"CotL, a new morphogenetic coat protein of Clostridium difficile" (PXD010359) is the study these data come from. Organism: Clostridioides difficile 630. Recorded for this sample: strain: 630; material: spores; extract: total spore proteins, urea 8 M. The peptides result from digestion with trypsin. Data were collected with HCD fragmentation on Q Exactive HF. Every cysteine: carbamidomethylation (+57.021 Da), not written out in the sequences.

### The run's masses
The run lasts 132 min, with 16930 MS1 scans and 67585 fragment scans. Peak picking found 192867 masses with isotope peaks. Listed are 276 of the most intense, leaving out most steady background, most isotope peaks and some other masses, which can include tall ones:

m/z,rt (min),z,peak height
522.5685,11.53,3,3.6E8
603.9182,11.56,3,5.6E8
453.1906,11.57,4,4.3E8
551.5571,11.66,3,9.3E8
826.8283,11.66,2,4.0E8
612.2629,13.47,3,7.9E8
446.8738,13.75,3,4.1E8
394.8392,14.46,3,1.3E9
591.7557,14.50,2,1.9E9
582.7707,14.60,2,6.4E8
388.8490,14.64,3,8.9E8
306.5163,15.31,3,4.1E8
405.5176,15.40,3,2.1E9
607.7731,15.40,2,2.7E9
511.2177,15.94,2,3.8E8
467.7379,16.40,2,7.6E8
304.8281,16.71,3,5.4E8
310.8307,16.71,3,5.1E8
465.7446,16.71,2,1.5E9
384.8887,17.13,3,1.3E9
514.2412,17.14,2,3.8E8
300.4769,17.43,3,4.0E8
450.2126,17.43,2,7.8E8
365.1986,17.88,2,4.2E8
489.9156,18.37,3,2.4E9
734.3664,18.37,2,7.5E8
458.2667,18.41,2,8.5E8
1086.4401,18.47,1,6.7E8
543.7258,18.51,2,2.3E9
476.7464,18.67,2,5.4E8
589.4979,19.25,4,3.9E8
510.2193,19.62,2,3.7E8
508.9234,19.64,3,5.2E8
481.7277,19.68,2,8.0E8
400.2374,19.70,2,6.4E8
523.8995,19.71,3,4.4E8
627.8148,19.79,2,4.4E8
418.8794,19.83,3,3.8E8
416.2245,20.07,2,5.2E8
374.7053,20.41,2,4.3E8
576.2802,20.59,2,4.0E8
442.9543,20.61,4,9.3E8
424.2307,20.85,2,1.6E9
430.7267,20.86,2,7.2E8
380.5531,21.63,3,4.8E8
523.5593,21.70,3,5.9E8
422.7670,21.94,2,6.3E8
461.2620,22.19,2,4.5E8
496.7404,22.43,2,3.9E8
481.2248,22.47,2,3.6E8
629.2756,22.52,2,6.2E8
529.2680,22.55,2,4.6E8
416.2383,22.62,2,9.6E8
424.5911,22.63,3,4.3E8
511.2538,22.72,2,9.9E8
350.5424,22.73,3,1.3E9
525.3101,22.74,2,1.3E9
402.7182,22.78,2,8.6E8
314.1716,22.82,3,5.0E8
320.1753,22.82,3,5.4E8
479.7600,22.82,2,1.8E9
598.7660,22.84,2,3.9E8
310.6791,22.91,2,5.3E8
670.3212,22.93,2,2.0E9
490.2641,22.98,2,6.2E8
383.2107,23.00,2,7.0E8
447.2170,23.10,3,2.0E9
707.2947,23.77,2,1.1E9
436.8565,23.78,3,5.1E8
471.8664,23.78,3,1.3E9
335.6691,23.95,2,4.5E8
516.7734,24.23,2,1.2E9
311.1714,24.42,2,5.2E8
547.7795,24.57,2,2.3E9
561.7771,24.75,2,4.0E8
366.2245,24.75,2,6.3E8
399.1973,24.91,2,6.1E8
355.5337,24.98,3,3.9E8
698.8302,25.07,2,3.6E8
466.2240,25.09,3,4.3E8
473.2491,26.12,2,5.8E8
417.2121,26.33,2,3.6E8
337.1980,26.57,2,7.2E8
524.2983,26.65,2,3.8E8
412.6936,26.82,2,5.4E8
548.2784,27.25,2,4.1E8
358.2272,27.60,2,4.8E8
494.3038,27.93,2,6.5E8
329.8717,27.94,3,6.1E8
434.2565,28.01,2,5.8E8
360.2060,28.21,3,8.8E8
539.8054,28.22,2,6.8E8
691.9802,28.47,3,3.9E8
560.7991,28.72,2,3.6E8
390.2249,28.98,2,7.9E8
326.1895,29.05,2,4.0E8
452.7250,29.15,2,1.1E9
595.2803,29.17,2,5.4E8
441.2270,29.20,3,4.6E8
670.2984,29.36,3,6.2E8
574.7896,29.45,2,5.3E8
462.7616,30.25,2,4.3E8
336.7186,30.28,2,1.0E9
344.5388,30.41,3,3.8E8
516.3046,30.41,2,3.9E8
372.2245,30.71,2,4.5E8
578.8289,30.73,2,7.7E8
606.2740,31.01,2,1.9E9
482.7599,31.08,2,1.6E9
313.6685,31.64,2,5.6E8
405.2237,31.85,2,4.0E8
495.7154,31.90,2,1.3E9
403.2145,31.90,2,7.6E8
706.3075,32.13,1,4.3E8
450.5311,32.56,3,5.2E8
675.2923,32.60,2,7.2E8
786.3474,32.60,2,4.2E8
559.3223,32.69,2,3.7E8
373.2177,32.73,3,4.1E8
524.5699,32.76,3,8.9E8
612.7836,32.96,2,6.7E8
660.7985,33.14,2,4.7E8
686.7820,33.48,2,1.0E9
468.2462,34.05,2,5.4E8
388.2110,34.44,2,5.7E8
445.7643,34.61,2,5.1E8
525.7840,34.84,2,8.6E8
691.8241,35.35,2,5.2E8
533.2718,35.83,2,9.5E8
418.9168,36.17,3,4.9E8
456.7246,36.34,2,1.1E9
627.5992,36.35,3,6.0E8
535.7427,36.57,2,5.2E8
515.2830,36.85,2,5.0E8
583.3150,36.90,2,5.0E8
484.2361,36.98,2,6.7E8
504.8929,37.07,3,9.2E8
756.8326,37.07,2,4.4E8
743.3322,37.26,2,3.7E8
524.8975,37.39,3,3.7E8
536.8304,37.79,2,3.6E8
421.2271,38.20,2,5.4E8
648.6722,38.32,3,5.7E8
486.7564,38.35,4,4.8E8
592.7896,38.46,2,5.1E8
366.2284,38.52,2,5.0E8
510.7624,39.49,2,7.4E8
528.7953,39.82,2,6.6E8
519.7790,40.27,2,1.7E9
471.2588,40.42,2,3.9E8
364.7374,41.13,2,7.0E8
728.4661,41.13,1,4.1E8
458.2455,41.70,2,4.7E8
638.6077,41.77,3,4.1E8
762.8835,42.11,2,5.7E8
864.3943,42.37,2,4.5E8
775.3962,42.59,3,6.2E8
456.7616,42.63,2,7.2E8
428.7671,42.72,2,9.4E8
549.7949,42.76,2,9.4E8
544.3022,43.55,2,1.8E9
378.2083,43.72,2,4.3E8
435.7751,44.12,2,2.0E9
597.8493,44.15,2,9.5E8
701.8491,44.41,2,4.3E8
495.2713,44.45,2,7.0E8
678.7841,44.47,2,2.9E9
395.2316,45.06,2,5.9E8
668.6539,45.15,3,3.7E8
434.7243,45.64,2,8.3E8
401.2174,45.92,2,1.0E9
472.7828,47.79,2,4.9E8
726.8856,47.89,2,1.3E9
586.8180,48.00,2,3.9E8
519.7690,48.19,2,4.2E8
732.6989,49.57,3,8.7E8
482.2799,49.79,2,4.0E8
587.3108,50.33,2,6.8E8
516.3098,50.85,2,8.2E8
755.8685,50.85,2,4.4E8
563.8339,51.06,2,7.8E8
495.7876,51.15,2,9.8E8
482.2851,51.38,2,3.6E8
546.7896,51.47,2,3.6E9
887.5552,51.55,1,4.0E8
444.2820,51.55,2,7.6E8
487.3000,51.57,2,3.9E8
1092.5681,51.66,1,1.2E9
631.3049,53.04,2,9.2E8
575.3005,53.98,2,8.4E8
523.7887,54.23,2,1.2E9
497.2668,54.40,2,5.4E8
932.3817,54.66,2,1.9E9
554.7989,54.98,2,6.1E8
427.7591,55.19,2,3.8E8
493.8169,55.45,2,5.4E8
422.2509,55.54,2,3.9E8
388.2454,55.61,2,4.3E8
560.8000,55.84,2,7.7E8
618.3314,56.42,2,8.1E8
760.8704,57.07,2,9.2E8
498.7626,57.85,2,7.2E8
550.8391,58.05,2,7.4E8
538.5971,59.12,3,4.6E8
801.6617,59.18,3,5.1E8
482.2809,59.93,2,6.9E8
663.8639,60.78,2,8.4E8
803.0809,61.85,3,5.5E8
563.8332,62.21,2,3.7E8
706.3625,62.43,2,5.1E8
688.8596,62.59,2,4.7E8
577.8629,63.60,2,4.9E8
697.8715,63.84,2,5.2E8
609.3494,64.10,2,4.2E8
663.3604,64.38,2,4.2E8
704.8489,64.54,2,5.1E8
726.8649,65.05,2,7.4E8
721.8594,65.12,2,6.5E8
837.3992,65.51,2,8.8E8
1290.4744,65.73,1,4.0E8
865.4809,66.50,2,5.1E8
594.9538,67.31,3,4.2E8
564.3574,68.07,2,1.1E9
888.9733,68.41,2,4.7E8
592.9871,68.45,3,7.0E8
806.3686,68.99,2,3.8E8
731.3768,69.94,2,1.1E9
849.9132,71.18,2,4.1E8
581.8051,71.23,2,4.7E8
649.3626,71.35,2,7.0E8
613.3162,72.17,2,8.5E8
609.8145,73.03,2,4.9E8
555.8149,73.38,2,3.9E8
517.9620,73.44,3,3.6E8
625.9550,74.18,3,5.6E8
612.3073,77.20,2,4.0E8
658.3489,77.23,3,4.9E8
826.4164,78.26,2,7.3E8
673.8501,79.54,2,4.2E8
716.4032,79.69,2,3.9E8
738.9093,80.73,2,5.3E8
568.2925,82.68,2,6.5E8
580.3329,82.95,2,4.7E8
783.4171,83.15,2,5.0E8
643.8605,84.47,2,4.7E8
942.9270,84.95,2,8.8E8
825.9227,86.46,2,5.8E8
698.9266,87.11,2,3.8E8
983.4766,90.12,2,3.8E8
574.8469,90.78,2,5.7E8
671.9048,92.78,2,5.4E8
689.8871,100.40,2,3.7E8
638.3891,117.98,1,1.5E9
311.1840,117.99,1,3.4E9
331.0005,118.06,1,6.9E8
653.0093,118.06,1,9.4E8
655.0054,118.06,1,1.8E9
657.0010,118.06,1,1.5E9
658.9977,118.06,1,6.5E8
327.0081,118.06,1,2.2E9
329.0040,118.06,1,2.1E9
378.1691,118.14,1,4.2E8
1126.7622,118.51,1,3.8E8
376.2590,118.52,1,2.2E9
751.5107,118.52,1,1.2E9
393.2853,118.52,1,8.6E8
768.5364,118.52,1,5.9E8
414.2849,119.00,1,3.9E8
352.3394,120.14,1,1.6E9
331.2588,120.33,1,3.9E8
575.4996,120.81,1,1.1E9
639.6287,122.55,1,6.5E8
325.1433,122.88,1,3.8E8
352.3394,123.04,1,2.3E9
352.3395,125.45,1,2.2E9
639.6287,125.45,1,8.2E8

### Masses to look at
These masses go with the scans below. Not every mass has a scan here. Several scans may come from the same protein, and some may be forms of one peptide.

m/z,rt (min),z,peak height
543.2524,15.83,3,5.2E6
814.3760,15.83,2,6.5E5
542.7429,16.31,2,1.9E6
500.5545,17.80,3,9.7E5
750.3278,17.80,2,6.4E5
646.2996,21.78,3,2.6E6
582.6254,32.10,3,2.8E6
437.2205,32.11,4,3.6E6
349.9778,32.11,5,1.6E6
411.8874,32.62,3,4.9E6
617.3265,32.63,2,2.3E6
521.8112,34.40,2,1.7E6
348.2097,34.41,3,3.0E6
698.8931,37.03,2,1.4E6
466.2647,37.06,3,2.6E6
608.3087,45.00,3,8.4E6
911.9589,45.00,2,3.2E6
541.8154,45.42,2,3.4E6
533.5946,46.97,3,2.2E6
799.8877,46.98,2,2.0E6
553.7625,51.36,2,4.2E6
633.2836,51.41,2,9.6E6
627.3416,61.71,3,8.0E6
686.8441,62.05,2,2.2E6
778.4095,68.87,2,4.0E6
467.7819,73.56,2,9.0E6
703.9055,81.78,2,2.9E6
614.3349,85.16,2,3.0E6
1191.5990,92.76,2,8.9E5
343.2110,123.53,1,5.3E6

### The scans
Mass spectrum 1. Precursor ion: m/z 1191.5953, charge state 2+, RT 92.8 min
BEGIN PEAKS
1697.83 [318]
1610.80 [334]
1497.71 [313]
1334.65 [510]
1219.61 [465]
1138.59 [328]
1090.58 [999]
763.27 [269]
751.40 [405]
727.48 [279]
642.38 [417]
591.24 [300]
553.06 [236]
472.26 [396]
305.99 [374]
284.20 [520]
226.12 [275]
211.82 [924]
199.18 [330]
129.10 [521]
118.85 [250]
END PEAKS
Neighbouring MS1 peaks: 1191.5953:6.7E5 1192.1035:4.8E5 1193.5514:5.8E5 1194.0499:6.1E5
Candidates, best first: {"ILGLCQSLYDEPEIALQEYK": "90%"}
From: Peptidase M20 domain-containing protein 2 (CD630_24210, Q182A5)
Marked peaks: 129.10 y1-H2O | 199.18 a2 | 284.20 b3 | 751.40 y6 | 1090.58 y9 | 1219.61 y10 | 1334.65 y11 | 1497.71 y12 | 1610.80 y13 | 1697.83 y14

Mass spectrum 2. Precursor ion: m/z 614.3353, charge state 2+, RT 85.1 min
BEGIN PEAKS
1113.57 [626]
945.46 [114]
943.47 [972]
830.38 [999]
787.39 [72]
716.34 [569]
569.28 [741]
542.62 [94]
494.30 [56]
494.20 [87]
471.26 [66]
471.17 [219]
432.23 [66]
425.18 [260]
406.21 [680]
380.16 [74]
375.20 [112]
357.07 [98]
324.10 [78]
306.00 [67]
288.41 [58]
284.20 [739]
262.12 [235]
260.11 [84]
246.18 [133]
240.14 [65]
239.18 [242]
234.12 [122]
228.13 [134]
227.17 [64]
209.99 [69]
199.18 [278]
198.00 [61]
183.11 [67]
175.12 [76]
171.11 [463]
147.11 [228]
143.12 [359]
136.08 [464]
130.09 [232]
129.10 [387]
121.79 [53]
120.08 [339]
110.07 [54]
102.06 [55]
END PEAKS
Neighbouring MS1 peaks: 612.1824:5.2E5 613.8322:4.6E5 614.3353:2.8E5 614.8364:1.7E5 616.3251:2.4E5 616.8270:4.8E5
Candidates, best first: {"IGILNFYCVK isolated at M+1": "99%"}
From: MBL fold metallo-hydrolase (CD630_33480, Q180J3)
Marked peaks: 120.08 immonium F | 129.10 y1-H2O | 130.09 y1-NH3 | 136.08 immonium Y | 143.12 a2 | 147.11 y1 | 171.11 b2 | 199.18 internal-IL-CO | 227.17 internal-IL | 228.13 internal-LN | 234.12 internal-NF-CO | 246.18 y2 | 260.11 internal-CV | 262.12 internal-NF | 284.20 b3 | 324.10 internal-YC | 375.20 internal-LNF | 406.21 y3 | 425.18 internal-NFY | 471.17 internal-FYC | 494.30 b5-NH3 | 569.28 y4 | 716.34 y5 | 830.38 y6 | 943.47 y7 | 1113.57 y9

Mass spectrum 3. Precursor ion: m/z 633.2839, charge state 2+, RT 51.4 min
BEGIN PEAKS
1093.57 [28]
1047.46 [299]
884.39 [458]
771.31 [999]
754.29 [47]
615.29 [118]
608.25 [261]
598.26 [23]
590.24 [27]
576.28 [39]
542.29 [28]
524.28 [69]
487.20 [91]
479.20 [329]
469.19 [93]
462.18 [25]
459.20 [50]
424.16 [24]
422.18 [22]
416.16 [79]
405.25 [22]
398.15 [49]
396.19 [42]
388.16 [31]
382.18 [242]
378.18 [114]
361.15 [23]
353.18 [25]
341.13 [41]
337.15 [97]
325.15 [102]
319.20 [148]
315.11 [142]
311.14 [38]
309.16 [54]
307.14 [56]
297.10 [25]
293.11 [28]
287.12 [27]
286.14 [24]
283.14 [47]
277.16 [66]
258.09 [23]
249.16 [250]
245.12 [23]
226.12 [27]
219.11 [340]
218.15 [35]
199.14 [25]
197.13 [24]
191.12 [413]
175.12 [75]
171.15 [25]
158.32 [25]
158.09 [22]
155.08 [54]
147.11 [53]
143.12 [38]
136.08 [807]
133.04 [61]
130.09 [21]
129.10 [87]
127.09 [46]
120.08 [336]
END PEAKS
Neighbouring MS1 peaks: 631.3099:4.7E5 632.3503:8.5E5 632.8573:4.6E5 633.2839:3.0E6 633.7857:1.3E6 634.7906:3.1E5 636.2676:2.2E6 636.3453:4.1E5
Candidates, best first: {"AFYIYEGCSR": "99%"}
From: MBL fold metallo-hydrolase (CD630_33480, Q180J3)
Marked peaks: 120.08 immonium F | 133.04 immonium C(cam) | 136.08 immonium Y | 158.09 y1-NH3 | 175.12 y1 | 191.12 a2 | 219.11 b2 | 245.12 y2-NH3 | 249.16 internal-YI-CO | 277.16 internal-YI | 283.14 internal-FY-CO | 293.11 internal-YE | 311.14 internal-FY | 382.18 b3 | 422.18 y3 | 462.18 y4-NH3 | 479.20 y4 | 590.24 y5-H2O | 608.25 y5 | 754.29 y6-NH3 | 771.31 y6 | 884.39 y7 | 1047.46 y8

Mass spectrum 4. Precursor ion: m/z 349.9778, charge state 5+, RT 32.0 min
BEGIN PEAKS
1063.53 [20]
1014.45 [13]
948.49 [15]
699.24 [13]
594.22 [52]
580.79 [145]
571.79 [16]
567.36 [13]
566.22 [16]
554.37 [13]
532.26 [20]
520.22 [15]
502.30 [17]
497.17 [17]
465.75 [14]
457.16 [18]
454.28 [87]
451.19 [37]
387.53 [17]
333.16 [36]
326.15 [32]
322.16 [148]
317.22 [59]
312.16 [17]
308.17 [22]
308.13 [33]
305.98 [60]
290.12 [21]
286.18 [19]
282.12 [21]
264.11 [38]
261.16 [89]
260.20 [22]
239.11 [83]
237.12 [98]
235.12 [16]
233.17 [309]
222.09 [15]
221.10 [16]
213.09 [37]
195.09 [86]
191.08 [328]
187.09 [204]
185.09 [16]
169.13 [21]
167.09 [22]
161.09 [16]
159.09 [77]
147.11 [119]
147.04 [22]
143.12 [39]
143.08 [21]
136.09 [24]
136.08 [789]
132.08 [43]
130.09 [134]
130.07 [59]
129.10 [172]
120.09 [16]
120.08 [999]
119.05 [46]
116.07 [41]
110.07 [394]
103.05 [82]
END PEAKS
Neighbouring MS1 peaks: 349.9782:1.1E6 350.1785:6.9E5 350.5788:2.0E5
Candidates, best first: {"FISTHPDEDHIHGLK": "99%"}
From: MBL fold metallo-hydrolase (CD630_33480, Q180J3)
Marked peaks: 110.07 immonium H | 120.08 immonium F | 129.10 y1-H2O | 130.09 y1-NH3 | 147.11 y1 | 167.09 internal-HG-CO | 185.09 internal-PD-CO | 195.09 internal-HG | 213.09 internal-PD | 221.10 internal-TH-H2O | 233.17 a2 | 235.12 internal-HP | 239.11 internal-TH | 260.20 y2 | 261.16 b2 | 308.13 internal-STH-H2O | 308.17 internal-IHG | 317.22 y3 | 326.15 internal-STH | 387.53 y10^3+ | 451.19 internal-THPD | 454.28 y4 | 457.16 internal-PDED | 465.75 y8-H2O^2+ | 497.17 internal-DEDH | 532.26 y9^2+ | 567.36 y5 | 571.79 y10-H2O^2+ | 580.79 y10^2+ | 594.22 internal-PDEDH | 948.49 y8 | 1063.53 y9

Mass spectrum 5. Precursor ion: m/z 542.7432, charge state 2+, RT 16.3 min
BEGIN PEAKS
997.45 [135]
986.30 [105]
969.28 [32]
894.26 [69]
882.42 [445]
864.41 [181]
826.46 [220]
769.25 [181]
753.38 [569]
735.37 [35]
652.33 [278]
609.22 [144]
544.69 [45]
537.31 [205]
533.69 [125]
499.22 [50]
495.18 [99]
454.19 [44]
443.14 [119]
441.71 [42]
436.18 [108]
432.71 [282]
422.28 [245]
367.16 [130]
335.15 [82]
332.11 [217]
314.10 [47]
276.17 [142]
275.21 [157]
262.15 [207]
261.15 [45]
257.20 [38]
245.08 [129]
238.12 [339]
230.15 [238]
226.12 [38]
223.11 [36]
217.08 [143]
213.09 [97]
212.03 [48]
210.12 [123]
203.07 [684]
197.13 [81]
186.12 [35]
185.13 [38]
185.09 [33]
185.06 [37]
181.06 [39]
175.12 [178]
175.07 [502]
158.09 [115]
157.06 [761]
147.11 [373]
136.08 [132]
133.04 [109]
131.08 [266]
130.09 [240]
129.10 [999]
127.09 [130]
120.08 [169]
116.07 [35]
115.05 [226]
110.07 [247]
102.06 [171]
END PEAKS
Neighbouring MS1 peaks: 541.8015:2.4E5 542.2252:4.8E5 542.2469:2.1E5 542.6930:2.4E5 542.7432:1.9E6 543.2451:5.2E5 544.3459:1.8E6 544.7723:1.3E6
Candidates, best first: {"SDETDDFKK": "99%"}
From: MBL fold metallo-hydrolase (CD630_33480, Q180J3)
Marked peaks: 102.06 immonium E | 120.08 immonium F | 129.10 y1-H2O | 130.09 y1-NH3 | 147.11 y1 | 175.07 a2 | 185.06 b2-H2O | 203.07 b2 | 217.08 internal-TD | 245.08 internal-DE | 257.20 y2-H2O | 275.21 y2 | 276.17 internal-FK | 314.10 b3-H2O | 332.11 b3 | 422.28 y3 | 432.71 y7-H2O^2+ | 441.71 y7^2+ | 499.22 y8^2+ | 537.31 y4 | 652.33 y5 | 735.37 y6-H2O | 753.38 y6 | 864.41 y7-H2O | 882.42 y7 | 997.45 y8

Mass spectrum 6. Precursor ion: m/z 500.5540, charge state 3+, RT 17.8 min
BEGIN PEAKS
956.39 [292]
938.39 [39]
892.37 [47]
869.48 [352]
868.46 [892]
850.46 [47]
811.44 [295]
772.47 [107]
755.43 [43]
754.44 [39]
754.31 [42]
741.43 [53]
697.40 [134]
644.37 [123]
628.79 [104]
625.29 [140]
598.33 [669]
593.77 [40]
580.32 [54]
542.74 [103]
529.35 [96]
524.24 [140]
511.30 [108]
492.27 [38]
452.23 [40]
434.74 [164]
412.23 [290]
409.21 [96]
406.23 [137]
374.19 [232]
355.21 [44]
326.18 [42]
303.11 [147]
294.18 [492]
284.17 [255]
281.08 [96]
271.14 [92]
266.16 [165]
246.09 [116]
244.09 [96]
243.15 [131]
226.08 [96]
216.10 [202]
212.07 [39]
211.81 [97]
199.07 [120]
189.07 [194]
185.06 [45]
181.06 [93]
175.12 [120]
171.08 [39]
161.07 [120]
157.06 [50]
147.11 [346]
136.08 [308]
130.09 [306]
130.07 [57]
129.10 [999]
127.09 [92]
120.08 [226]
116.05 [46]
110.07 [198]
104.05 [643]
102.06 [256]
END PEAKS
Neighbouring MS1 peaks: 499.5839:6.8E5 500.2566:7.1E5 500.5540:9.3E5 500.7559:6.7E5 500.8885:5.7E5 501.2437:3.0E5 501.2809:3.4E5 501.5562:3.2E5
Candidates, best first: {"NEATKSDETDDFK": "99%"}
From: MBL fold metallo-hydrolase (CD630_33480, Q180J3)
Marked peaks: 102.06 immonium E | 120.08 immonium F | 129.10 y1-H2O | 130.09 y1-NH3 | 147.11 y1 | 216.10 a2 | 226.08 b2-H2O | 244.09 b2 | 294.18 y2 | 409.21 y3 | 524.24 y4 | 542.74 y9^2+ | 625.29 y5 | 628.79 y11^2+ | 938.39 y8-H2O | 956.39 y8

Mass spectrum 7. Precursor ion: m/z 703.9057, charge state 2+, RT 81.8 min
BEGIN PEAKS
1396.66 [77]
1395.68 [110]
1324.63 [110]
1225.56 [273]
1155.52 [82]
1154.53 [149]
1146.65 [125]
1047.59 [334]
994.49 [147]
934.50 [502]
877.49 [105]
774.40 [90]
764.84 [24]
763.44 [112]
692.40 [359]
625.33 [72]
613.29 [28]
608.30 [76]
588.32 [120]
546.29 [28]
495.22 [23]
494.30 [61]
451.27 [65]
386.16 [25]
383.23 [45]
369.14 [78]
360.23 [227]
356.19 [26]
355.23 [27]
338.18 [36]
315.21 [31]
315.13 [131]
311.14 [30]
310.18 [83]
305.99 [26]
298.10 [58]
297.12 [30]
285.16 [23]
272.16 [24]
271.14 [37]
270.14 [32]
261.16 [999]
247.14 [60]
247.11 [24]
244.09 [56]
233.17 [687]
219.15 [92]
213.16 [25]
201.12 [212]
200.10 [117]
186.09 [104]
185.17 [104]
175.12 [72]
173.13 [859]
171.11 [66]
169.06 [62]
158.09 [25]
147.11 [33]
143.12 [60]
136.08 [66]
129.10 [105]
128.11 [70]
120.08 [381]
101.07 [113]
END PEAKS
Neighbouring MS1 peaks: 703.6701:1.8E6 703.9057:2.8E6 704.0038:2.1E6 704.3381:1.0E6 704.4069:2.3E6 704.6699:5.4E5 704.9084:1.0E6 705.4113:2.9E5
Candidates, best first: {"IFVLGNAPTALYK": "99%"}
From: Cobalt-precorrin-8X methylmutase (Cobalt-precorrin isomerase) (HBA synthase) (cbiC, Q180S7)
Marked peaks: 120.08 immonium F | 129.10 y1-H2O | 136.08 immonium Y | 143.12 internal-LG-CO | 147.11 y1 | 158.09 internal-NA-CO | 171.11 internal-LG | 185.17 internal-VL-CO | 186.09 internal-NA | 213.16 internal-VL | 219.15 internal-FV-CO | 233.17 a2 | 247.14 internal-FV | 261.16 b2 | 270.14 internal-APT | 285.16 internal-LGN | 310.18 y2 | 356.19 internal-LGNA | 360.23 b3 | 494.30 y4 | 546.29 internal-PTALY | 692.40 y6 | 763.44 y7 | 877.49 y8 | 934.50 y9 | 1047.59 y10 | 1146.65 y11
Probable co-eluting peptide: TVANEAQAVACGYWHLYR, 3+, precursor 703.67. Ions: 175.12 y1 | 201.12 b2 | 272.16 b3 | 338.18 y2 | 451.27 y3 | 774.40 y5 | 994.49 y7 | 1154.53 y8 | 1225.56 y9 | 1324.63 y10

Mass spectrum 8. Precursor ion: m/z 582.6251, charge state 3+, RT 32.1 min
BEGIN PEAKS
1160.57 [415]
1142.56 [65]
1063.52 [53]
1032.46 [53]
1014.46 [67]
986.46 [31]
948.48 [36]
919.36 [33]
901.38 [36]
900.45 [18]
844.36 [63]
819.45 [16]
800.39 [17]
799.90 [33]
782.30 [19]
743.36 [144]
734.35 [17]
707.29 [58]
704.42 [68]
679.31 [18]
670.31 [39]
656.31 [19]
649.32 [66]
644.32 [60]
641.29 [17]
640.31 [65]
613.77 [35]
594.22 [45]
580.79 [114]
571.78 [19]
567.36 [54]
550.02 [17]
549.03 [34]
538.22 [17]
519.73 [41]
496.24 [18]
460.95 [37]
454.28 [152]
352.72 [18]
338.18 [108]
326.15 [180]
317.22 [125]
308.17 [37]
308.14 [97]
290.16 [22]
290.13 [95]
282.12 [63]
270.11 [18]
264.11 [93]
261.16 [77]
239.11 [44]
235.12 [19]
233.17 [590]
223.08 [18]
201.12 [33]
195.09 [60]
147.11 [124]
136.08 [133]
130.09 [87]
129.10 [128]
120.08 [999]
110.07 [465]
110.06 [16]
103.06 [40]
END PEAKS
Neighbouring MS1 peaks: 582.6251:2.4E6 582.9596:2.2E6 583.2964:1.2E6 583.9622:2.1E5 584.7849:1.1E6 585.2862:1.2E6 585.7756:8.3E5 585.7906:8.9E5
The same neutral mass as scan 4, at another charge and at about the same time. The peaks in common include scan 4's b2, y1, y3, y4, y5, y8, y9 and y10^2+.
Candidates, best first: {"FISTHPDEDHIHGLK": "99%"}
From: MBL fold metallo-hydrolase (CD630_33480, Q180J3)
Marked peaks: 110.07 immonium H | 120.08 immonium F | 129.10 y1-H2O | 130.09 y1-NH3 | 147.11 y1 | 195.09 internal-HG | 201.12 internal-IS | 233.17 a2 | 235.12 internal-HP | 239.11 internal-TH | 261.16 b2 | 308.14 internal-STH-H2O | 308.17 internal-IHG | 317.22 y3 | 326.15 internal-STH | 352.72 y6^2+ | 454.28 y4 | 567.36 y5 | 571.78 y10-H2O^2+ | 580.79 y10^2+ | 594.22 internal-PDEDH | 640.31 y11-H2O^2+ | 649.32 y11^2+ | 704.42 y6 | 734.35 y13-H2O^2+ | 743.36 y13^2+ | 799.90 y14^2+ | 800.39 b14^2+ | 819.45 y7 | 948.48 y8 | 1063.52 y9 | 1142.56 y10-H2O | 1160.57 y10

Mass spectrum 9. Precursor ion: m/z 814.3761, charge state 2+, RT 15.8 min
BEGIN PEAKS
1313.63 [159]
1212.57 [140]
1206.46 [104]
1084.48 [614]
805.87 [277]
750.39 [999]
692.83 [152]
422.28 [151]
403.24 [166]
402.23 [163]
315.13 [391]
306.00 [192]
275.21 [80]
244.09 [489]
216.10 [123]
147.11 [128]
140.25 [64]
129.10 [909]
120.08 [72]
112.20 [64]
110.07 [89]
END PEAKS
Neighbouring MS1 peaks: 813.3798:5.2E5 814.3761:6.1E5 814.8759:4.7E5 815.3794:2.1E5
Against scan 6, this peptide measures about 128.10 Da heavier. The peaks in common include that scan's b2 and y1. Moved by the same mass, divided by the ion's charge: scan 6's y2 to 422.28 (y3 here), y8 to 1084.48 (y9 here), y11^2+ to 692.83 (y12^2+ here).
Candidates, best first: {"NEATKSDETDDFKK": "99%"}
From: MBL fold metallo-hydrolase (CD630_33480, Q180J3)
Marked peaks: 120.08 immonium F | 129.10 y1-H2O | 147.11 y1 | 216.10 a2 | 244.09 b2 | 275.21 y2 | 315.13 b3 | 422.28 y3 | 692.83 y12^2+ | 805.87 prec-NH3^2+ | 1084.48 y9 | 1212.57 y10 | 1313.63 y11

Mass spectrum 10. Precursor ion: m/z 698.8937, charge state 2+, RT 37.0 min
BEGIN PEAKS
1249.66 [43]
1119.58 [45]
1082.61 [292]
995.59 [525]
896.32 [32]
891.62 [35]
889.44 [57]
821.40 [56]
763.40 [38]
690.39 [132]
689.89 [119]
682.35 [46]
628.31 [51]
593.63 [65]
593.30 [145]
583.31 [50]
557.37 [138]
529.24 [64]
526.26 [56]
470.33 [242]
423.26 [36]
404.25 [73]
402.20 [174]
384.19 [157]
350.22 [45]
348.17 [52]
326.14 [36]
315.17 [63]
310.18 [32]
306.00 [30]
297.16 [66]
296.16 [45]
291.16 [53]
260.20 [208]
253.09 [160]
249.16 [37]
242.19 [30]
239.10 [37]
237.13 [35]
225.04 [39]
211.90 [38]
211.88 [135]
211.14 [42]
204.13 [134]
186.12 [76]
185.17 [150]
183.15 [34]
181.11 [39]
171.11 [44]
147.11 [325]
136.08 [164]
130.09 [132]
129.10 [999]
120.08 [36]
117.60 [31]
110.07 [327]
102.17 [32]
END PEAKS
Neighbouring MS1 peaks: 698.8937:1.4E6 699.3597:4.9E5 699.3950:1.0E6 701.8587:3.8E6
Candidates, best first: {"EGKSPNNISPIIK": "95%"}
From: MBL fold metallo-hydrolase (CD630_33480, Q180J3)
Marked peaks: 129.10 y1-H2O | 130.09 y1-NH3 | 147.11 y1 | 183.15 internal-PI-CO | 186.12 internal-GK | 211.14 internal-PI | 242.19 y2-H2O | 260.20 y2 | 297.16 b3-H2O | 315.17 b3 | 326.14 internal-PNN | 384.19 b4-H2O | 402.20 b4 | 470.33 y4 | 526.26 internal-PNNIS | 557.37 y5 | 689.89 prec-H2O^2+ | 690.39 prec-NH3^2+ | 995.59 y9 | 1082.61 y10 | 1119.58 b11-H2O

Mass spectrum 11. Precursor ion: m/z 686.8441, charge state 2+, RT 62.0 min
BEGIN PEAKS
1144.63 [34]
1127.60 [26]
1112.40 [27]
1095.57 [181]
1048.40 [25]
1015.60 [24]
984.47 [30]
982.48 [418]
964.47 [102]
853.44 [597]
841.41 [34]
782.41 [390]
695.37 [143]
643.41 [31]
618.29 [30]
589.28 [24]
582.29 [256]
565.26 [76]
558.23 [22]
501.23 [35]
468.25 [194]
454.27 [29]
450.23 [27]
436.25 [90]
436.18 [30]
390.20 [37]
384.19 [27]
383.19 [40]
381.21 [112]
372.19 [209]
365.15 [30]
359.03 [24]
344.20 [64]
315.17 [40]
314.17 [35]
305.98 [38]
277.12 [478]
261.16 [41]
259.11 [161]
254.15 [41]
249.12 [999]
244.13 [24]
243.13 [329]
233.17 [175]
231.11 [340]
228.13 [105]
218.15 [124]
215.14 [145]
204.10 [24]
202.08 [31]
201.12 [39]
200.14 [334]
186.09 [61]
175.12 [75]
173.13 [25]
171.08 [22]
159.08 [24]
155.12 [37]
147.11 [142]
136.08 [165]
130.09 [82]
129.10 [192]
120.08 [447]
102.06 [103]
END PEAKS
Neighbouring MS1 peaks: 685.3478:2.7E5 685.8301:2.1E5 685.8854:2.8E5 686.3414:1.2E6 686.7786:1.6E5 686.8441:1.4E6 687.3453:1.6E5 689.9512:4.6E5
Candidates, best first: {"EFLEASINSYAK isolated at M+1": "99%"}
From: Peptidase M20 domain-containing protein 2 (CD630_24210, Q182A5)
Marked peaks: 102.06 a1 | 120.08 immonium F | 129.10 y1-H2O | 130.09 y1-NH3 | 136.08 immonium Y | 147.11 y1 | 159.08 internal-AS | 200.14 y2-H2O | 201.12 y2-NH3 | 202.08 internal-NS | 215.14 internal-LE-CO | 218.15 y2 | 228.13 internal-IN | 233.17 internal-FL-CO | 243.13 internal-LE | 249.12 a2 | 259.11 b2-H2O | 261.16 internal-FL | 277.12 b2 | 314.17 internal-LEA | 315.17 internal-SIN | 365.15 internal-NSY | 372.19 b3-H2O | 381.21 y3 | 383.19 y7-NH3^2+ | 390.20 b3 | 436.18 internal-NSYA | 450.23 y4-H2O | 468.25 y4 | 501.23 b4-H2O | 565.26 y5-NH3 | 582.29 y5 | 695.37 y6 | 782.41 y7 | 853.44 y8 | 964.47 y9-H2O | 982.48 y9 | 1095.57 y10

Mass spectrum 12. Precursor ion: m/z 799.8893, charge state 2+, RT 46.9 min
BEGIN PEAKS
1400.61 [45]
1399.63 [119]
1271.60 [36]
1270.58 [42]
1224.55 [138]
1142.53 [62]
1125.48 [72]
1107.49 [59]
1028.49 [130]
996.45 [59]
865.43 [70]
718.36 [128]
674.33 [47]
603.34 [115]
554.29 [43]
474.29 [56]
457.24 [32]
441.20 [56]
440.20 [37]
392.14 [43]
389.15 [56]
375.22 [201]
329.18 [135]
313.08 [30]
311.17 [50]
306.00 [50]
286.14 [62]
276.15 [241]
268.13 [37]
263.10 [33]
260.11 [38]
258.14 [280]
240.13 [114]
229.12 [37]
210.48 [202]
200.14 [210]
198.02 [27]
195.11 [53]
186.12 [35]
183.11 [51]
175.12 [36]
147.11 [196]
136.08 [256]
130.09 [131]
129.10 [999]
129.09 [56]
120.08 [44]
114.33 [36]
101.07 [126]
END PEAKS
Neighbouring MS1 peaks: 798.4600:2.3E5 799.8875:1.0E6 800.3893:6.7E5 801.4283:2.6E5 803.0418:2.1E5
Candidates, best first: {"AKEQNYFDEVVEK": "99%"}
From: Peptidase M20 domain-containing protein 2 (CD630_24210, Q182A5)
Marked peaks: 101.07 immonium Q | 120.08 immonium F | 129.10 y1-H2O | 130.09 y1-NH3 | 136.08 immonium Y | 147.11 y1 | 183.11 b2-NH3 | 200.14 b2 | 258.14 y2-H2O | 263.10 internal-FD | 276.15 y2 | 311.17 b3-H2O | 329.18 b3 | 375.22 y3 | 392.14 internal-FDE | 441.20 b7^2+ | 457.24 b4 | 474.29 y4 | 603.34 y5 | 718.36 y6 | 865.43 y7 | 996.45 b8 | 1028.49 y8 | 1107.49 b9-H2O | 1125.48 b9 | 1142.53 y9 | 1224.55 b10 | 1270.58 y10 | 1399.63 y11

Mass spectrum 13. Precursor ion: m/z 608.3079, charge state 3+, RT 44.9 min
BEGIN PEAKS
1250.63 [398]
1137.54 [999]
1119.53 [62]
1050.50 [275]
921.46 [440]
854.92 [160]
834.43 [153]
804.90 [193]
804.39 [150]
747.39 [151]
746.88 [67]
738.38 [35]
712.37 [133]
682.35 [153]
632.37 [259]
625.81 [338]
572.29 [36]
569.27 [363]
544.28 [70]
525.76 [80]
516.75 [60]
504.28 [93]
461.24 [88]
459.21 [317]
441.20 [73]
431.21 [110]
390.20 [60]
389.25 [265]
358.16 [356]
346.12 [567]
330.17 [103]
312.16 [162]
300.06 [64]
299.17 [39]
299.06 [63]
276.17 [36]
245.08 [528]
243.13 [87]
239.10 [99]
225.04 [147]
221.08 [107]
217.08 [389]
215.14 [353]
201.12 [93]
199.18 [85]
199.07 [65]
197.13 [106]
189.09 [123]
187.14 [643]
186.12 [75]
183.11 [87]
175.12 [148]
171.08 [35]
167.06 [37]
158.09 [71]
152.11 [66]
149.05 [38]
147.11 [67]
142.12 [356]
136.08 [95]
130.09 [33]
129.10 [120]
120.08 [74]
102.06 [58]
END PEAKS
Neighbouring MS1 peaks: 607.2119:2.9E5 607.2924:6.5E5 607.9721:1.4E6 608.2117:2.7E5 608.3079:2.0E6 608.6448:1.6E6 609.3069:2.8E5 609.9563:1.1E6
Candidates, best first: {"ITDEIISESSDKDITR isolated at M+1": "99%"}
From: MBL fold metallo-hydrolase (CD630_33480, Q180J3)
Marked peaks: 102.06 immonium E | 158.09 y1-NH3 | 175.12 y1 | 183.11 internal-IS-H2O | 186.12 y3-H2O^2+ | 187.14 a2 | 189.09 internal-TD-CO | 197.13 b2-H2O | 199.07 internal-TD-H2O | 201.12 internal-IS | 215.14 b2 | 217.08 internal-TD | 243.13 internal-EI | 245.08 internal-DE | 276.17 y2 | 312.16 b3-H2O | 330.17 b3 | 346.12 internal-TDE | 358.16 internal-DEI | 389.25 y3 | 431.21 a4 | 441.20 b4-H2O | 459.21 b4 | 461.24 y8^2+ | 504.28 y4 | 516.75 y9-H2O^2+ | 525.76 y9^2+ | 569.27 y10^2+ | 572.29 b5 | 625.81 y11^2+ | 632.37 y5 | 682.35 y12^2+ | 746.88 y13^2+ | 747.39 y13^2+ isotope | 804.39 y14^2+ | 804.90 y14^2+ isotope | 834.43 y7 | 854.92 y15^2+ | 921.46 y8 | 1050.50 y9 | 1119.53 y10-H2O | 1137.54 y10 | 1250.63 y11

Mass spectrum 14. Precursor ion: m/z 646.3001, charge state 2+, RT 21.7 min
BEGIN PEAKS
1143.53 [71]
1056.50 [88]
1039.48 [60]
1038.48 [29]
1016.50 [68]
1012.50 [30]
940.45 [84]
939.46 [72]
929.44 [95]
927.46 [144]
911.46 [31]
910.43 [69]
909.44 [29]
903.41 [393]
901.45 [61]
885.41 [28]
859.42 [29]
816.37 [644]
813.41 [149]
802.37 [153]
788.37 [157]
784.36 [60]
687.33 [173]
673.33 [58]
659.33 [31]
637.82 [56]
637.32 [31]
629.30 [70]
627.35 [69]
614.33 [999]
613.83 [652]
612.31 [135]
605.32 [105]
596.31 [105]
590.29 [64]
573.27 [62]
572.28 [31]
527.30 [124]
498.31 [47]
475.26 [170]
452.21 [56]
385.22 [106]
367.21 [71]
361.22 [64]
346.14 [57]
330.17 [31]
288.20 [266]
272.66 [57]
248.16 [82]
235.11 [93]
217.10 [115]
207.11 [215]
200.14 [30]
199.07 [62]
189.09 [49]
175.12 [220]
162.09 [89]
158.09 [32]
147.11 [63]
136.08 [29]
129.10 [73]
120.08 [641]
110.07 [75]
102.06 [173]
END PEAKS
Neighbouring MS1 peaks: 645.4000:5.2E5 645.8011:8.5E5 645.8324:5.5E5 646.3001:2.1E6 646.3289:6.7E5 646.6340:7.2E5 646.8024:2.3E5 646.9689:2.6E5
Candidates, best first: {"FSENGEELHTK isolated at M+1": "99%"}
From: Peptidase M20 domain-containing protein 2 (CD630_24210, Q182A5)
Marked peaks: 102.06 immonium E | 110.07 immonium H | 120.08 immonium F | 129.10 y1-H2O | 147.11 y1 | 207.11 a2 | 217.10 b2-H2O | 235.11 b2 | 248.16 y2 | 346.14 b3-H2O | 367.21 y3-H2O | 385.22 y3 | 498.31 y4 | 572.28 y10^2+ | 627.35 y5 | 813.41 y7 | 909.44 y8-H2O | 910.43 y8-NH3 | 927.46 y8 | 1038.48 y9-H2O | 1039.48 y9-NH3 | 1056.50 y9 | 1143.53 y10

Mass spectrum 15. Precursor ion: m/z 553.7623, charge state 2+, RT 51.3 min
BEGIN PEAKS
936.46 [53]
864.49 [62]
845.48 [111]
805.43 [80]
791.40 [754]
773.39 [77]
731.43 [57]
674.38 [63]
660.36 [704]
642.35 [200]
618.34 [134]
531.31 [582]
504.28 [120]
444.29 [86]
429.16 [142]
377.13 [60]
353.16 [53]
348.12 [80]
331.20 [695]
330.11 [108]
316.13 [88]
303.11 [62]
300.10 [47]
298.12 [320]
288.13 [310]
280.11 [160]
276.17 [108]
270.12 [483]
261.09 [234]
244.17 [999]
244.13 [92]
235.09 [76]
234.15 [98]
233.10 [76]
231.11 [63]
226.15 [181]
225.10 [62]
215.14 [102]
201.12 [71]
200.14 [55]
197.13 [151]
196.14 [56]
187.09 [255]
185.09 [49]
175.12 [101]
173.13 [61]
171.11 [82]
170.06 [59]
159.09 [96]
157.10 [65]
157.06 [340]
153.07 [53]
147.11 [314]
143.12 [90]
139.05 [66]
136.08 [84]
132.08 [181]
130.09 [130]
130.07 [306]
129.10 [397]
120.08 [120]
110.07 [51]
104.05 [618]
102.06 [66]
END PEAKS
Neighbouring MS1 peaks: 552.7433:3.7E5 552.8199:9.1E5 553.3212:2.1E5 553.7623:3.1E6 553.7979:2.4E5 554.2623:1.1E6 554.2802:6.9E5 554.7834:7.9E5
Candidates, best first: {"EWMESISPK": "99%"}
From: MBL fold metallo-hydrolase (CD630_33480, Q180J3)
Marked peaks: 102.06 a1 | 104.05 immonium M | 129.10 y1-H2O | 130.09 y1-NH3 | 147.11 y1 | 157.10 internal-SP-CO | 159.09 immonium W | 173.13 internal-SI-CO | 185.09 internal-SP | 201.12 internal-SI | 226.15 y2-H2O | 233.10 internal-ME-CO | 244.17 y2 | 261.09 internal-ME | 288.13 a2 | 298.12 b2-H2O | 316.13 b2 | 330.11 internal-MES-H2O | 331.20 y3 | 348.12 internal-MES | 429.16 b3-H2O | 444.29 y4 | 531.31 y5 | 642.35 y6-H2O | 660.36 y6 | 773.39 y7-H2O | 791.40 y7

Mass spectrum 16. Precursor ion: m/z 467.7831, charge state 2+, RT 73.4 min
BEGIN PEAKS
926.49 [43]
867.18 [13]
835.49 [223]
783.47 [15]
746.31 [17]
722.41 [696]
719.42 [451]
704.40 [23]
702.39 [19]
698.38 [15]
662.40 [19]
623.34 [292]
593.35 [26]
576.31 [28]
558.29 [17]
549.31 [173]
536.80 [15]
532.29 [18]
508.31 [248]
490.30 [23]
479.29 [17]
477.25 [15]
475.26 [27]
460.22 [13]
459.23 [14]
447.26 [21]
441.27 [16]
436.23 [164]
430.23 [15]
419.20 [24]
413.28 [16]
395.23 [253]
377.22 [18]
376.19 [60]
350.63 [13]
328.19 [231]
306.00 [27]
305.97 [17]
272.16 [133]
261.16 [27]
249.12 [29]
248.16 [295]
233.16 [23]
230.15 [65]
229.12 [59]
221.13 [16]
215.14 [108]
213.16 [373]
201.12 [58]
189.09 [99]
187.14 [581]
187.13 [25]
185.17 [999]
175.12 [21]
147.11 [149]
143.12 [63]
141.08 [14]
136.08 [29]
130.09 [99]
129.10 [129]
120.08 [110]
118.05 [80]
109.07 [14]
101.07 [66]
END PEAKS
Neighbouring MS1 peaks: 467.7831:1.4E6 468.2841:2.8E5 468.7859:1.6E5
Candidates, best first: {"VLVDIFTK": "99%"}
From: Peptidase M20 domain-containing protein 2 (CD630_24210, Q182A5)
Marked peaks: 120.08 immonium F | 129.10 y1-H2O | 130.09 y1-NH3 | 147.11 y1 | 185.17 a2 | 201.12 internal-DI-CO | 213.16 b2 | 221.13 internal-FT-CO | 229.12 internal-DI | 230.15 y2-H2O | 233.16 internal-IF-CO | 248.16 y2 | 249.12 internal-FT | 261.16 internal-IF | 328.19 internal-LVD | 376.19 internal-DIF | 377.22 y3-H2O | 395.23 y3 | 441.27 internal-LVDI | 475.26 internal-VDIF | 490.30 y4-H2O | 508.31 y4 | 623.34 y5 | 704.40 y6-H2O | 722.41 y6 | 835.49 y7
Probable co-eluting peptide: TLGLIGFGR, 2+, precursor 467.28. Ions: 175.12 y1 | 215.14 b2 | 272.16 b3 | 436.23 y4 | 549.31 y5 | 662.40 y6 | 719.42 y7

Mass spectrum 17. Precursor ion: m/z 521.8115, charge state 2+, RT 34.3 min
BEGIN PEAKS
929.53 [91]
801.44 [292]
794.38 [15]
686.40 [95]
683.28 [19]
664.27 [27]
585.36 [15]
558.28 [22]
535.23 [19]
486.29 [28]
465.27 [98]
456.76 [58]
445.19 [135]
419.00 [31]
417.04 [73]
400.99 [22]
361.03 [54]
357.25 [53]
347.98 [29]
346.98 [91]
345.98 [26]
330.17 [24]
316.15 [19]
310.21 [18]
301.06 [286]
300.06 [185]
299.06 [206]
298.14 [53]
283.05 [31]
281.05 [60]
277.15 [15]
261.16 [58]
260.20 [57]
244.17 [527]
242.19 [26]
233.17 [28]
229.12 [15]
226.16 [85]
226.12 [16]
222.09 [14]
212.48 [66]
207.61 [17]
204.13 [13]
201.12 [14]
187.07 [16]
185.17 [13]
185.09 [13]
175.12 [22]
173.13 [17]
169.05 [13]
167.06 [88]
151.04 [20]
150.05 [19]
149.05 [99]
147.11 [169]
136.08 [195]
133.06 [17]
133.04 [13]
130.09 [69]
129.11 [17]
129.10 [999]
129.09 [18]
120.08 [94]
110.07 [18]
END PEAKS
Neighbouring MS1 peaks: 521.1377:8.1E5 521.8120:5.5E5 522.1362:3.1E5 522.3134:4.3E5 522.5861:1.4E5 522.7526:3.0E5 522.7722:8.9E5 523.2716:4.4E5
Candidates, best first: {"IKDTVELPK": "99%"}
From: MBL fold metallo-hydrolase (CD630_33480, Q180J3)
Marked peaks: 129.10 y1-H2O | 130.09 y1-NH3 | 147.11 y1 | 226.16 y2-H2O | 242.19 b2 | 244.17 y2 | 298.14 internal-DTV-H2O | 316.15 internal-DTV | 330.17 internal-TVE | 357.25 y3 | 445.19 internal-DTVE | 456.76 y8-NH3^2+ | 465.27 y8^2+ | 486.29 y4 | 585.36 y5 | 801.44 y7 | 929.53 y8

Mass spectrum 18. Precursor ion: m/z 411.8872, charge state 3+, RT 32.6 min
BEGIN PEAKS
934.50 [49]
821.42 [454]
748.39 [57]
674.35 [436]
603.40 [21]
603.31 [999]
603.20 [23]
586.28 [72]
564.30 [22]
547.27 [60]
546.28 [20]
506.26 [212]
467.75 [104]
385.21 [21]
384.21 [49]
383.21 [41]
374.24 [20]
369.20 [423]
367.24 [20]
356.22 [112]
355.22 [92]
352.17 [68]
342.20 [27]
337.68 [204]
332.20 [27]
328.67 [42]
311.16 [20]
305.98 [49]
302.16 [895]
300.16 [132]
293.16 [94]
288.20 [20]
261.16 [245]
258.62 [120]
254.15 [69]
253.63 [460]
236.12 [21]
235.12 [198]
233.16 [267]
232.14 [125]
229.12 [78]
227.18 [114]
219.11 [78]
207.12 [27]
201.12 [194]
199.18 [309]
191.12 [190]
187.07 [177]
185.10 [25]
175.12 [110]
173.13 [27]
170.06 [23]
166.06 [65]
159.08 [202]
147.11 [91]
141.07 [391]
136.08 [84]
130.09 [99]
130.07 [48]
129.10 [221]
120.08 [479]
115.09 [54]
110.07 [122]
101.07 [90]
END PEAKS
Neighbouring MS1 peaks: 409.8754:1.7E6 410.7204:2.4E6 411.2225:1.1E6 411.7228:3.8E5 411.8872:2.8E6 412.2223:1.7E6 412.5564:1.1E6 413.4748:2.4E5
Candidates, best first: {"ADIIFAPHHGR": "99%"}
From: MBL fold metallo-hydrolase (CD630_33480, Q180J3)
Marked peaks: 110.07 immonium H | 120.08 immonium F | 159.08 a2 | 175.12 y1 | 185.10 y3^2+ | 187.07 b2 | 191.12 internal-FA-CO | 199.18 internal-II-CO | 201.12 internal-DI-CO | 207.12 internal-PH-CO | 219.11 internal-FA | 227.18 internal-II | 229.12 internal-DI | 232.14 y2 | 233.16 internal-IF-CO | 235.12 internal-PH | 253.63 y4^2+ | 261.16 internal-IF | 300.16 b3 | 302.16 y5^2+ | 332.20 internal-IFA | 337.68 y6^2+ | 342.20 internal-DII | 352.17 y3-NH3 | 369.20 y3 | 374.24 internal-IIF | 467.75 y8^2+ | 506.26 y4 | 586.28 y5-NH3 | 603.31 y5 | 674.35 y6 | 821.42 y7 | 934.50 y8

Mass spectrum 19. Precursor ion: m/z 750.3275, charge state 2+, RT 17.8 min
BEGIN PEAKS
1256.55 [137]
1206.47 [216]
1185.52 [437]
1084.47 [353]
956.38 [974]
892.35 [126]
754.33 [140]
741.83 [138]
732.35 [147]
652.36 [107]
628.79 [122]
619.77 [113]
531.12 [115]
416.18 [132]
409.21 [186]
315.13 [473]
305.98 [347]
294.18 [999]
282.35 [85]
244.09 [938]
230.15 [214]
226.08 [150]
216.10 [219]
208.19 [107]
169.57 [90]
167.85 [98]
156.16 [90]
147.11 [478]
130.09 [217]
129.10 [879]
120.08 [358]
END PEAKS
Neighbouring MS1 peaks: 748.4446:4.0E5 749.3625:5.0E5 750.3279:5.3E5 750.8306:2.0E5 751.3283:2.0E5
The same neutral mass as scan 6, in a different charge state and at about the same time. The peaks in common include that scan's b2, y1, y2, y3, y8 and y11^2+.
Candidates, best first: {"NEATKSDETDDFK": "99%"}
From: MBL fold metallo-hydrolase (CD630_33480, Q180J3)
Marked peaks: 120.08 immonium F | 129.10 y1-H2O | 130.09 y1-NH3 | 147.11 y1 | 216.10 a2 | 226.08 b2-H2O | 230.15 internal-TK | 244.09 b2 | 294.18 y2 | 315.13 b3 | 409.21 y3 | 416.18 b4 | 628.79 y11^2+ | 754.33 y6 | 956.38 y8 | 1084.47 y9 | 1185.52 y10 | 1206.47 b11 | 1256.55 y11

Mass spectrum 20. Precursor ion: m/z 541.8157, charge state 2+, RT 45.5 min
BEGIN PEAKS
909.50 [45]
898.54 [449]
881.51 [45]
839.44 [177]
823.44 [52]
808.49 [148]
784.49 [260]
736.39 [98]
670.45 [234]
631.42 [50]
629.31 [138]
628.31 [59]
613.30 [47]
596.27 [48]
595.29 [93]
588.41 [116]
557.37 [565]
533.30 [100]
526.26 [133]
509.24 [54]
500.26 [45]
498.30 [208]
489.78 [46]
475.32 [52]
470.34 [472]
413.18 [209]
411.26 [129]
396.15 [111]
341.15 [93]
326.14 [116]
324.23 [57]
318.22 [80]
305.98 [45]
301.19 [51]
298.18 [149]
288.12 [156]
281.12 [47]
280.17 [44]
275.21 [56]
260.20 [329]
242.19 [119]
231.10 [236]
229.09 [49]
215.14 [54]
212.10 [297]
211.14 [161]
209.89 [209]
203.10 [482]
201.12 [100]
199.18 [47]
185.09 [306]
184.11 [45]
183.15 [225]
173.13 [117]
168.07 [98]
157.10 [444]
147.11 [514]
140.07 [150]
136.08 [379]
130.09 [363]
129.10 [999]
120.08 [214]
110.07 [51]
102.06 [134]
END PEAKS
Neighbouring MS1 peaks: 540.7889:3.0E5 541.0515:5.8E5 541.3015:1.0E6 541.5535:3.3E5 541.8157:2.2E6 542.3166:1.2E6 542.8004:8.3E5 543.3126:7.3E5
Relative to scan 10, this peptide measures about 314.16 Da lighter. Shared peaks include that scan's y1, y2, y4 and y5.
Candidates, best first: {"SPNNISPIIK": "99%"}
From: MBL fold metallo-hydrolase (CD630_33480, Q180J3)
Marked peaks: 129.10 y1-H2O | 130.09 y1-NH3 | 147.11 y1 | 157.10 a2 | 173.13 internal-IS-CO | 183.15 internal-PI-CO | 184.11 internal-PN-CO | 185.09 b2 | 201.12 internal-IS | 211.14 internal-PI | 212.10 internal-PN | 229.09 internal-NN | 242.19 y2-H2O | 260.20 y2 | 280.17 internal-ISP-H2O | 281.12 b3-H2O | 298.18 internal-ISP | 324.23 internal-PII | 396.15 b4-NH3 | 411.26 internal-ISPI | 413.18 b4 | 470.34 y4 | 489.78 y9-NH3^2+ | 498.30 y9^2+ | 509.24 b5-NH3 | 526.26 b5 | 533.30 prec-NH3^2+ | 557.37 y5 | 595.29 b6-H2O | 596.27 b6-NH3 | 613.30 b6 | 670.45 y6 | 784.49 y7 | 823.44 b8 | 881.51 y8-NH3 | 898.54 y8

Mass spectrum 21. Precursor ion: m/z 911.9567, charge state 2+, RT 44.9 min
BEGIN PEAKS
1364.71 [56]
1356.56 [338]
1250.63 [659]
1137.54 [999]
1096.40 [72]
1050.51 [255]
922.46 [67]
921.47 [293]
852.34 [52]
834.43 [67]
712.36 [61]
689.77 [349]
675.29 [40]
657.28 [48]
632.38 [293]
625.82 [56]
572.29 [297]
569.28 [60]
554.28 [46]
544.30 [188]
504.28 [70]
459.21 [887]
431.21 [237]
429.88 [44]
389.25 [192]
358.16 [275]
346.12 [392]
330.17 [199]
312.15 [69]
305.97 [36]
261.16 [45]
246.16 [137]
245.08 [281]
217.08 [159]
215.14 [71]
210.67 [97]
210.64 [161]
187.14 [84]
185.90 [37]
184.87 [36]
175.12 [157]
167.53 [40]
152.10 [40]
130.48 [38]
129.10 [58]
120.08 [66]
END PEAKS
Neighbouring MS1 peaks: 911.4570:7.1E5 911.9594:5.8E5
Candidates, best first: {"ITDEIISESSDKDITR isolated at M+1": "99%"}
From: MBL fold metallo-hydrolase (CD630_33480, Q180J3)
Marked peaks: 175.12 y1 | 187.14 a2 | 215.14 b2 | 217.08 internal-TD | 245.08 internal-DE | 312.15 b3-H2O | 330.17 b3 | 346.12 internal-TDE | 358.16 internal-DEI | 389.25 y3 | 431.21 a4 | 459.21 b4 | 504.28 y4 | 544.30 a5 | 554.28 b5-H2O | 569.28 y10^2+ | 572.29 b5 | 625.82 y11^2+ | 834.43 y7 | 921.47 y8 | 1050.51 y9 | 1137.54 y10 | 1250.63 y11

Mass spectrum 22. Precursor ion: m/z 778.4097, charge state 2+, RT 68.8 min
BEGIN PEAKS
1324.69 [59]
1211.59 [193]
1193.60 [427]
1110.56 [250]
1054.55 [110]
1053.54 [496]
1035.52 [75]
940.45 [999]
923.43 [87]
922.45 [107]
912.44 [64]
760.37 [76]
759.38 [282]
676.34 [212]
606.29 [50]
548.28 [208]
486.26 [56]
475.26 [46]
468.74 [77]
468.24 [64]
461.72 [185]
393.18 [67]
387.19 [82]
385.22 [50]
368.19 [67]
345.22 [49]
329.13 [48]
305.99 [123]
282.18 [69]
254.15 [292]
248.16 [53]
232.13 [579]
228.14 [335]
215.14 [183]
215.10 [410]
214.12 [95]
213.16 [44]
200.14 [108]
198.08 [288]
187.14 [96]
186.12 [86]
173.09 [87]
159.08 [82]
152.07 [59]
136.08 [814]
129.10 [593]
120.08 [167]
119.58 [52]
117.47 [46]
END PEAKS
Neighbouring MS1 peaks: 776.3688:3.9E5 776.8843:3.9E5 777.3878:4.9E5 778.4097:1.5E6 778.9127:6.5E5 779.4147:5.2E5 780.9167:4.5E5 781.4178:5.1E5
Candidates, best first: {"KANAYGATYIGTLNV": "99%"}
From: MBL fold metallo-hydrolase (CD630_33480, Q180J3)
Marked peaks: 136.08 immonium Y | 159.08 internal-GT | 173.09 internal-AT | 187.14 internal-TL-CO | 200.14 b2 | 214.12 y2-H2O | 215.10 y2-NH3 | 215.14 internal-TL | 228.14 internal-LN | 232.13 y2 | 345.22 y3 | 368.19 b4-NH3 | 385.22 b4 | 393.18 internal-YGAT | 461.72 b9-H2O^2+ | 548.28 b5 | 676.34 b7 | 759.38 b8-H2O | 760.37 b8-NH3 | 922.45 b9-H2O | 923.43 b9-NH3 | 940.45 b9 | 1035.52 b10-H2O | 1053.54 b10 | 1110.56 b11 | 1193.60 b12-H2O | 1211.59 b12 | 1324.69 b13

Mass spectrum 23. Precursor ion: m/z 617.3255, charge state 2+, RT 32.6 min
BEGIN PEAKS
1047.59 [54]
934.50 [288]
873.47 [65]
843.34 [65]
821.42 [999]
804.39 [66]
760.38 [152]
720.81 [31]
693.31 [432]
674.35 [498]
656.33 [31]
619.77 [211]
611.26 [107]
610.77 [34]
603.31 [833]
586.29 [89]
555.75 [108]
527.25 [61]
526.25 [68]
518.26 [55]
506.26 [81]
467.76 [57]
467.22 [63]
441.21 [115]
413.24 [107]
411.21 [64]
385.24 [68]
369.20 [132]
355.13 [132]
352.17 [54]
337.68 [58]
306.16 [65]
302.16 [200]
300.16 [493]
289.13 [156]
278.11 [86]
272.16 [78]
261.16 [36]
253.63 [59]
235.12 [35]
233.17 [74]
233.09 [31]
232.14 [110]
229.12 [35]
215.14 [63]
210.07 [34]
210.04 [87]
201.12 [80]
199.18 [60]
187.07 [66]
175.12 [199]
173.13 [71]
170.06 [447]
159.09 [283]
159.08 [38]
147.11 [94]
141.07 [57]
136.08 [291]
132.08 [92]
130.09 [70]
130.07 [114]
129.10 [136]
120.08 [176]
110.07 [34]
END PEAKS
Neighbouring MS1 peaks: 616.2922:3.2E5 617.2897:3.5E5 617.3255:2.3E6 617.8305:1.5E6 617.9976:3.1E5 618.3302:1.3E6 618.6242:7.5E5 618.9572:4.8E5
The same neutral mass as scan 18, in a different charge state and at about the same time. The peaks in common include that scan's y4, y5, y5^2+, y6, y6^2+, y7, y8 and y8^2+.
Candidates, best first: {"ADIIFAPHHGR": "99%"}
From: MBL fold metallo-hydrolase (CD630_33480, Q180J3)
Marked peaks: 110.07 immonium H | 120.08 immonium F | 159.08 a2 | 175.12 y1 | 187.07 b2 | 201.12 internal-DI-CO | 229.12 internal-DI | 232.14 y2 | 233.17 internal-IF-CO | 235.12 internal-PH | 261.16 internal-IF | 272.16 a3 | 300.16 b3 | 302.16 y5^2+ | 337.68 y6^2+ | 352.17 y3-NH3 | 369.20 y3 | 385.24 a4 | 411.21 y7^2+ | 413.24 b4 | 467.76 y8^2+ | 506.26 y4 | 603.31 y5 | 674.35 y6 | 804.39 y7-NH3 | 821.42 y7 | 934.50 y8 | 1047.59 y9

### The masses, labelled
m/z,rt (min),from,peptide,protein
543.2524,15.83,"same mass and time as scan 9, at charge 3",NEATKSDETDDFKK,MBL fold metallo-hydrolase (Q180J3)
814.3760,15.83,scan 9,NEATKSDETDDFKK,MBL fold metallo-hydrolase (Q180J3)
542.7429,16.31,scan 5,SDETDDFKK,MBL fold metallo-hydrolase (Q180J3)
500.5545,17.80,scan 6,NEATKSDETDDFK,MBL fold metallo-hydrolase (Q180J3)
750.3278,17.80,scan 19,NEATKSDETDDFK,MBL fold metallo-hydrolase (Q180J3)
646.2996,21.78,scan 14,FSENGEELHTK isolated at M+1,Peptidase M20 domain-containing protein 2 (Q182A5)
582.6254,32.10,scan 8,FISTHPDEDHIHGLK,MBL fold metallo-hydrolase (Q180J3)
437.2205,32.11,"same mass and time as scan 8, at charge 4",FISTHPDEDHIHGLK,MBL fold metallo-hydrolase (Q180J3)
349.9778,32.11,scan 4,FISTHPDEDHIHGLK,MBL fold metallo-hydrolase (Q180J3)
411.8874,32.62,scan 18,ADIIFAPHHGR,MBL fold metallo-hydrolase (Q180J3)
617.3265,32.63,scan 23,ADIIFAPHHGR,MBL fold metallo-hydrolase (Q180J3)
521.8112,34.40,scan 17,IKDTVELPK,MBL fold metallo-hydrolase (Q180J3)
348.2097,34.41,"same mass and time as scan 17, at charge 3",IKDTVELPK,MBL fold metallo-hydrolase (Q180J3)
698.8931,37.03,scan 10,EGKSPNNISPIIK,MBL fold metallo-hydrolase (Q180J3)
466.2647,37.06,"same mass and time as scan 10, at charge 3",EGKSPNNISPIIK,MBL fold metallo-hydrolase (Q180J3)
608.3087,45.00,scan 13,ITDEIISESSDKDITR isolated at M+1,MBL fold metallo-hydrolase (Q180J3)
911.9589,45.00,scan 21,ITDEIISESSDKDITR isolated at M+1,MBL fold metallo-hydrolase (Q180J3)
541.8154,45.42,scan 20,SPNNISPIIK,MBL fold metallo-hydrolase (Q180J3)
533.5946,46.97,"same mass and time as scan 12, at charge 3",AKEQNYFDEVVEK,Peptidase M20 domain-containing protein 2 (Q182A5)
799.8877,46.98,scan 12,AKEQNYFDEVVEK,Peptidase M20 domain-containing protein 2 (Q182A5)
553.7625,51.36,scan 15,EWMESISPK,MBL fold metallo-hydrolase (Q180J3)
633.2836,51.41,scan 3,AFYIYEGCSR,MBL fold metallo-hydrolase (Q180J3)
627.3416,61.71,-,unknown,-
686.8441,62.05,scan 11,EFLEASINSYAK isolated at M+1,Peptidase M20 domain-containing protein 2 (Q182A5)
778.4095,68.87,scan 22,KANAYGATYIGTLNV,MBL fold metallo-hydrolase (Q180J3)
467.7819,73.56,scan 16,VLVDIFTK,Peptidase M20 domain-containing protein 2 (Q182A5)
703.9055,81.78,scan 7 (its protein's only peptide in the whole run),IFVLGNAPTALYK,cbiC (rests on one peptide)
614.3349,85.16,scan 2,IGILNFYCVK isolated at M+1,MBL fold metallo-hydrolase (Q180J3)
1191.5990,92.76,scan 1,ILGLCQSLYDEPEIALQEYK,Peptidase M20 domain-containing protein 2 (Q182A5)
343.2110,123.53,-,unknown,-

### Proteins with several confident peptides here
- Scans 1, 11, 12, 14 and 16: 5 peptides of Peptidase M20 domain-containing protein 2 (CD630_24210, Q182A5). These scans cover residues 16-35, 238-250, 283-290 and 326-348 of its 378 residues.
- Scans 2, 3, 4, 5, 6, 8, 9, 10, 13, 15, 17, 18, 19, 20, 21, 22 and 23: 13 peptides of MBL fold metallo-hydrolase (CD630_33480, Q180J3). These scans cover residues 39-69, 75-98, 109-118, 156-168, 191-210, 218-226 and 283-297 of its 297 residues.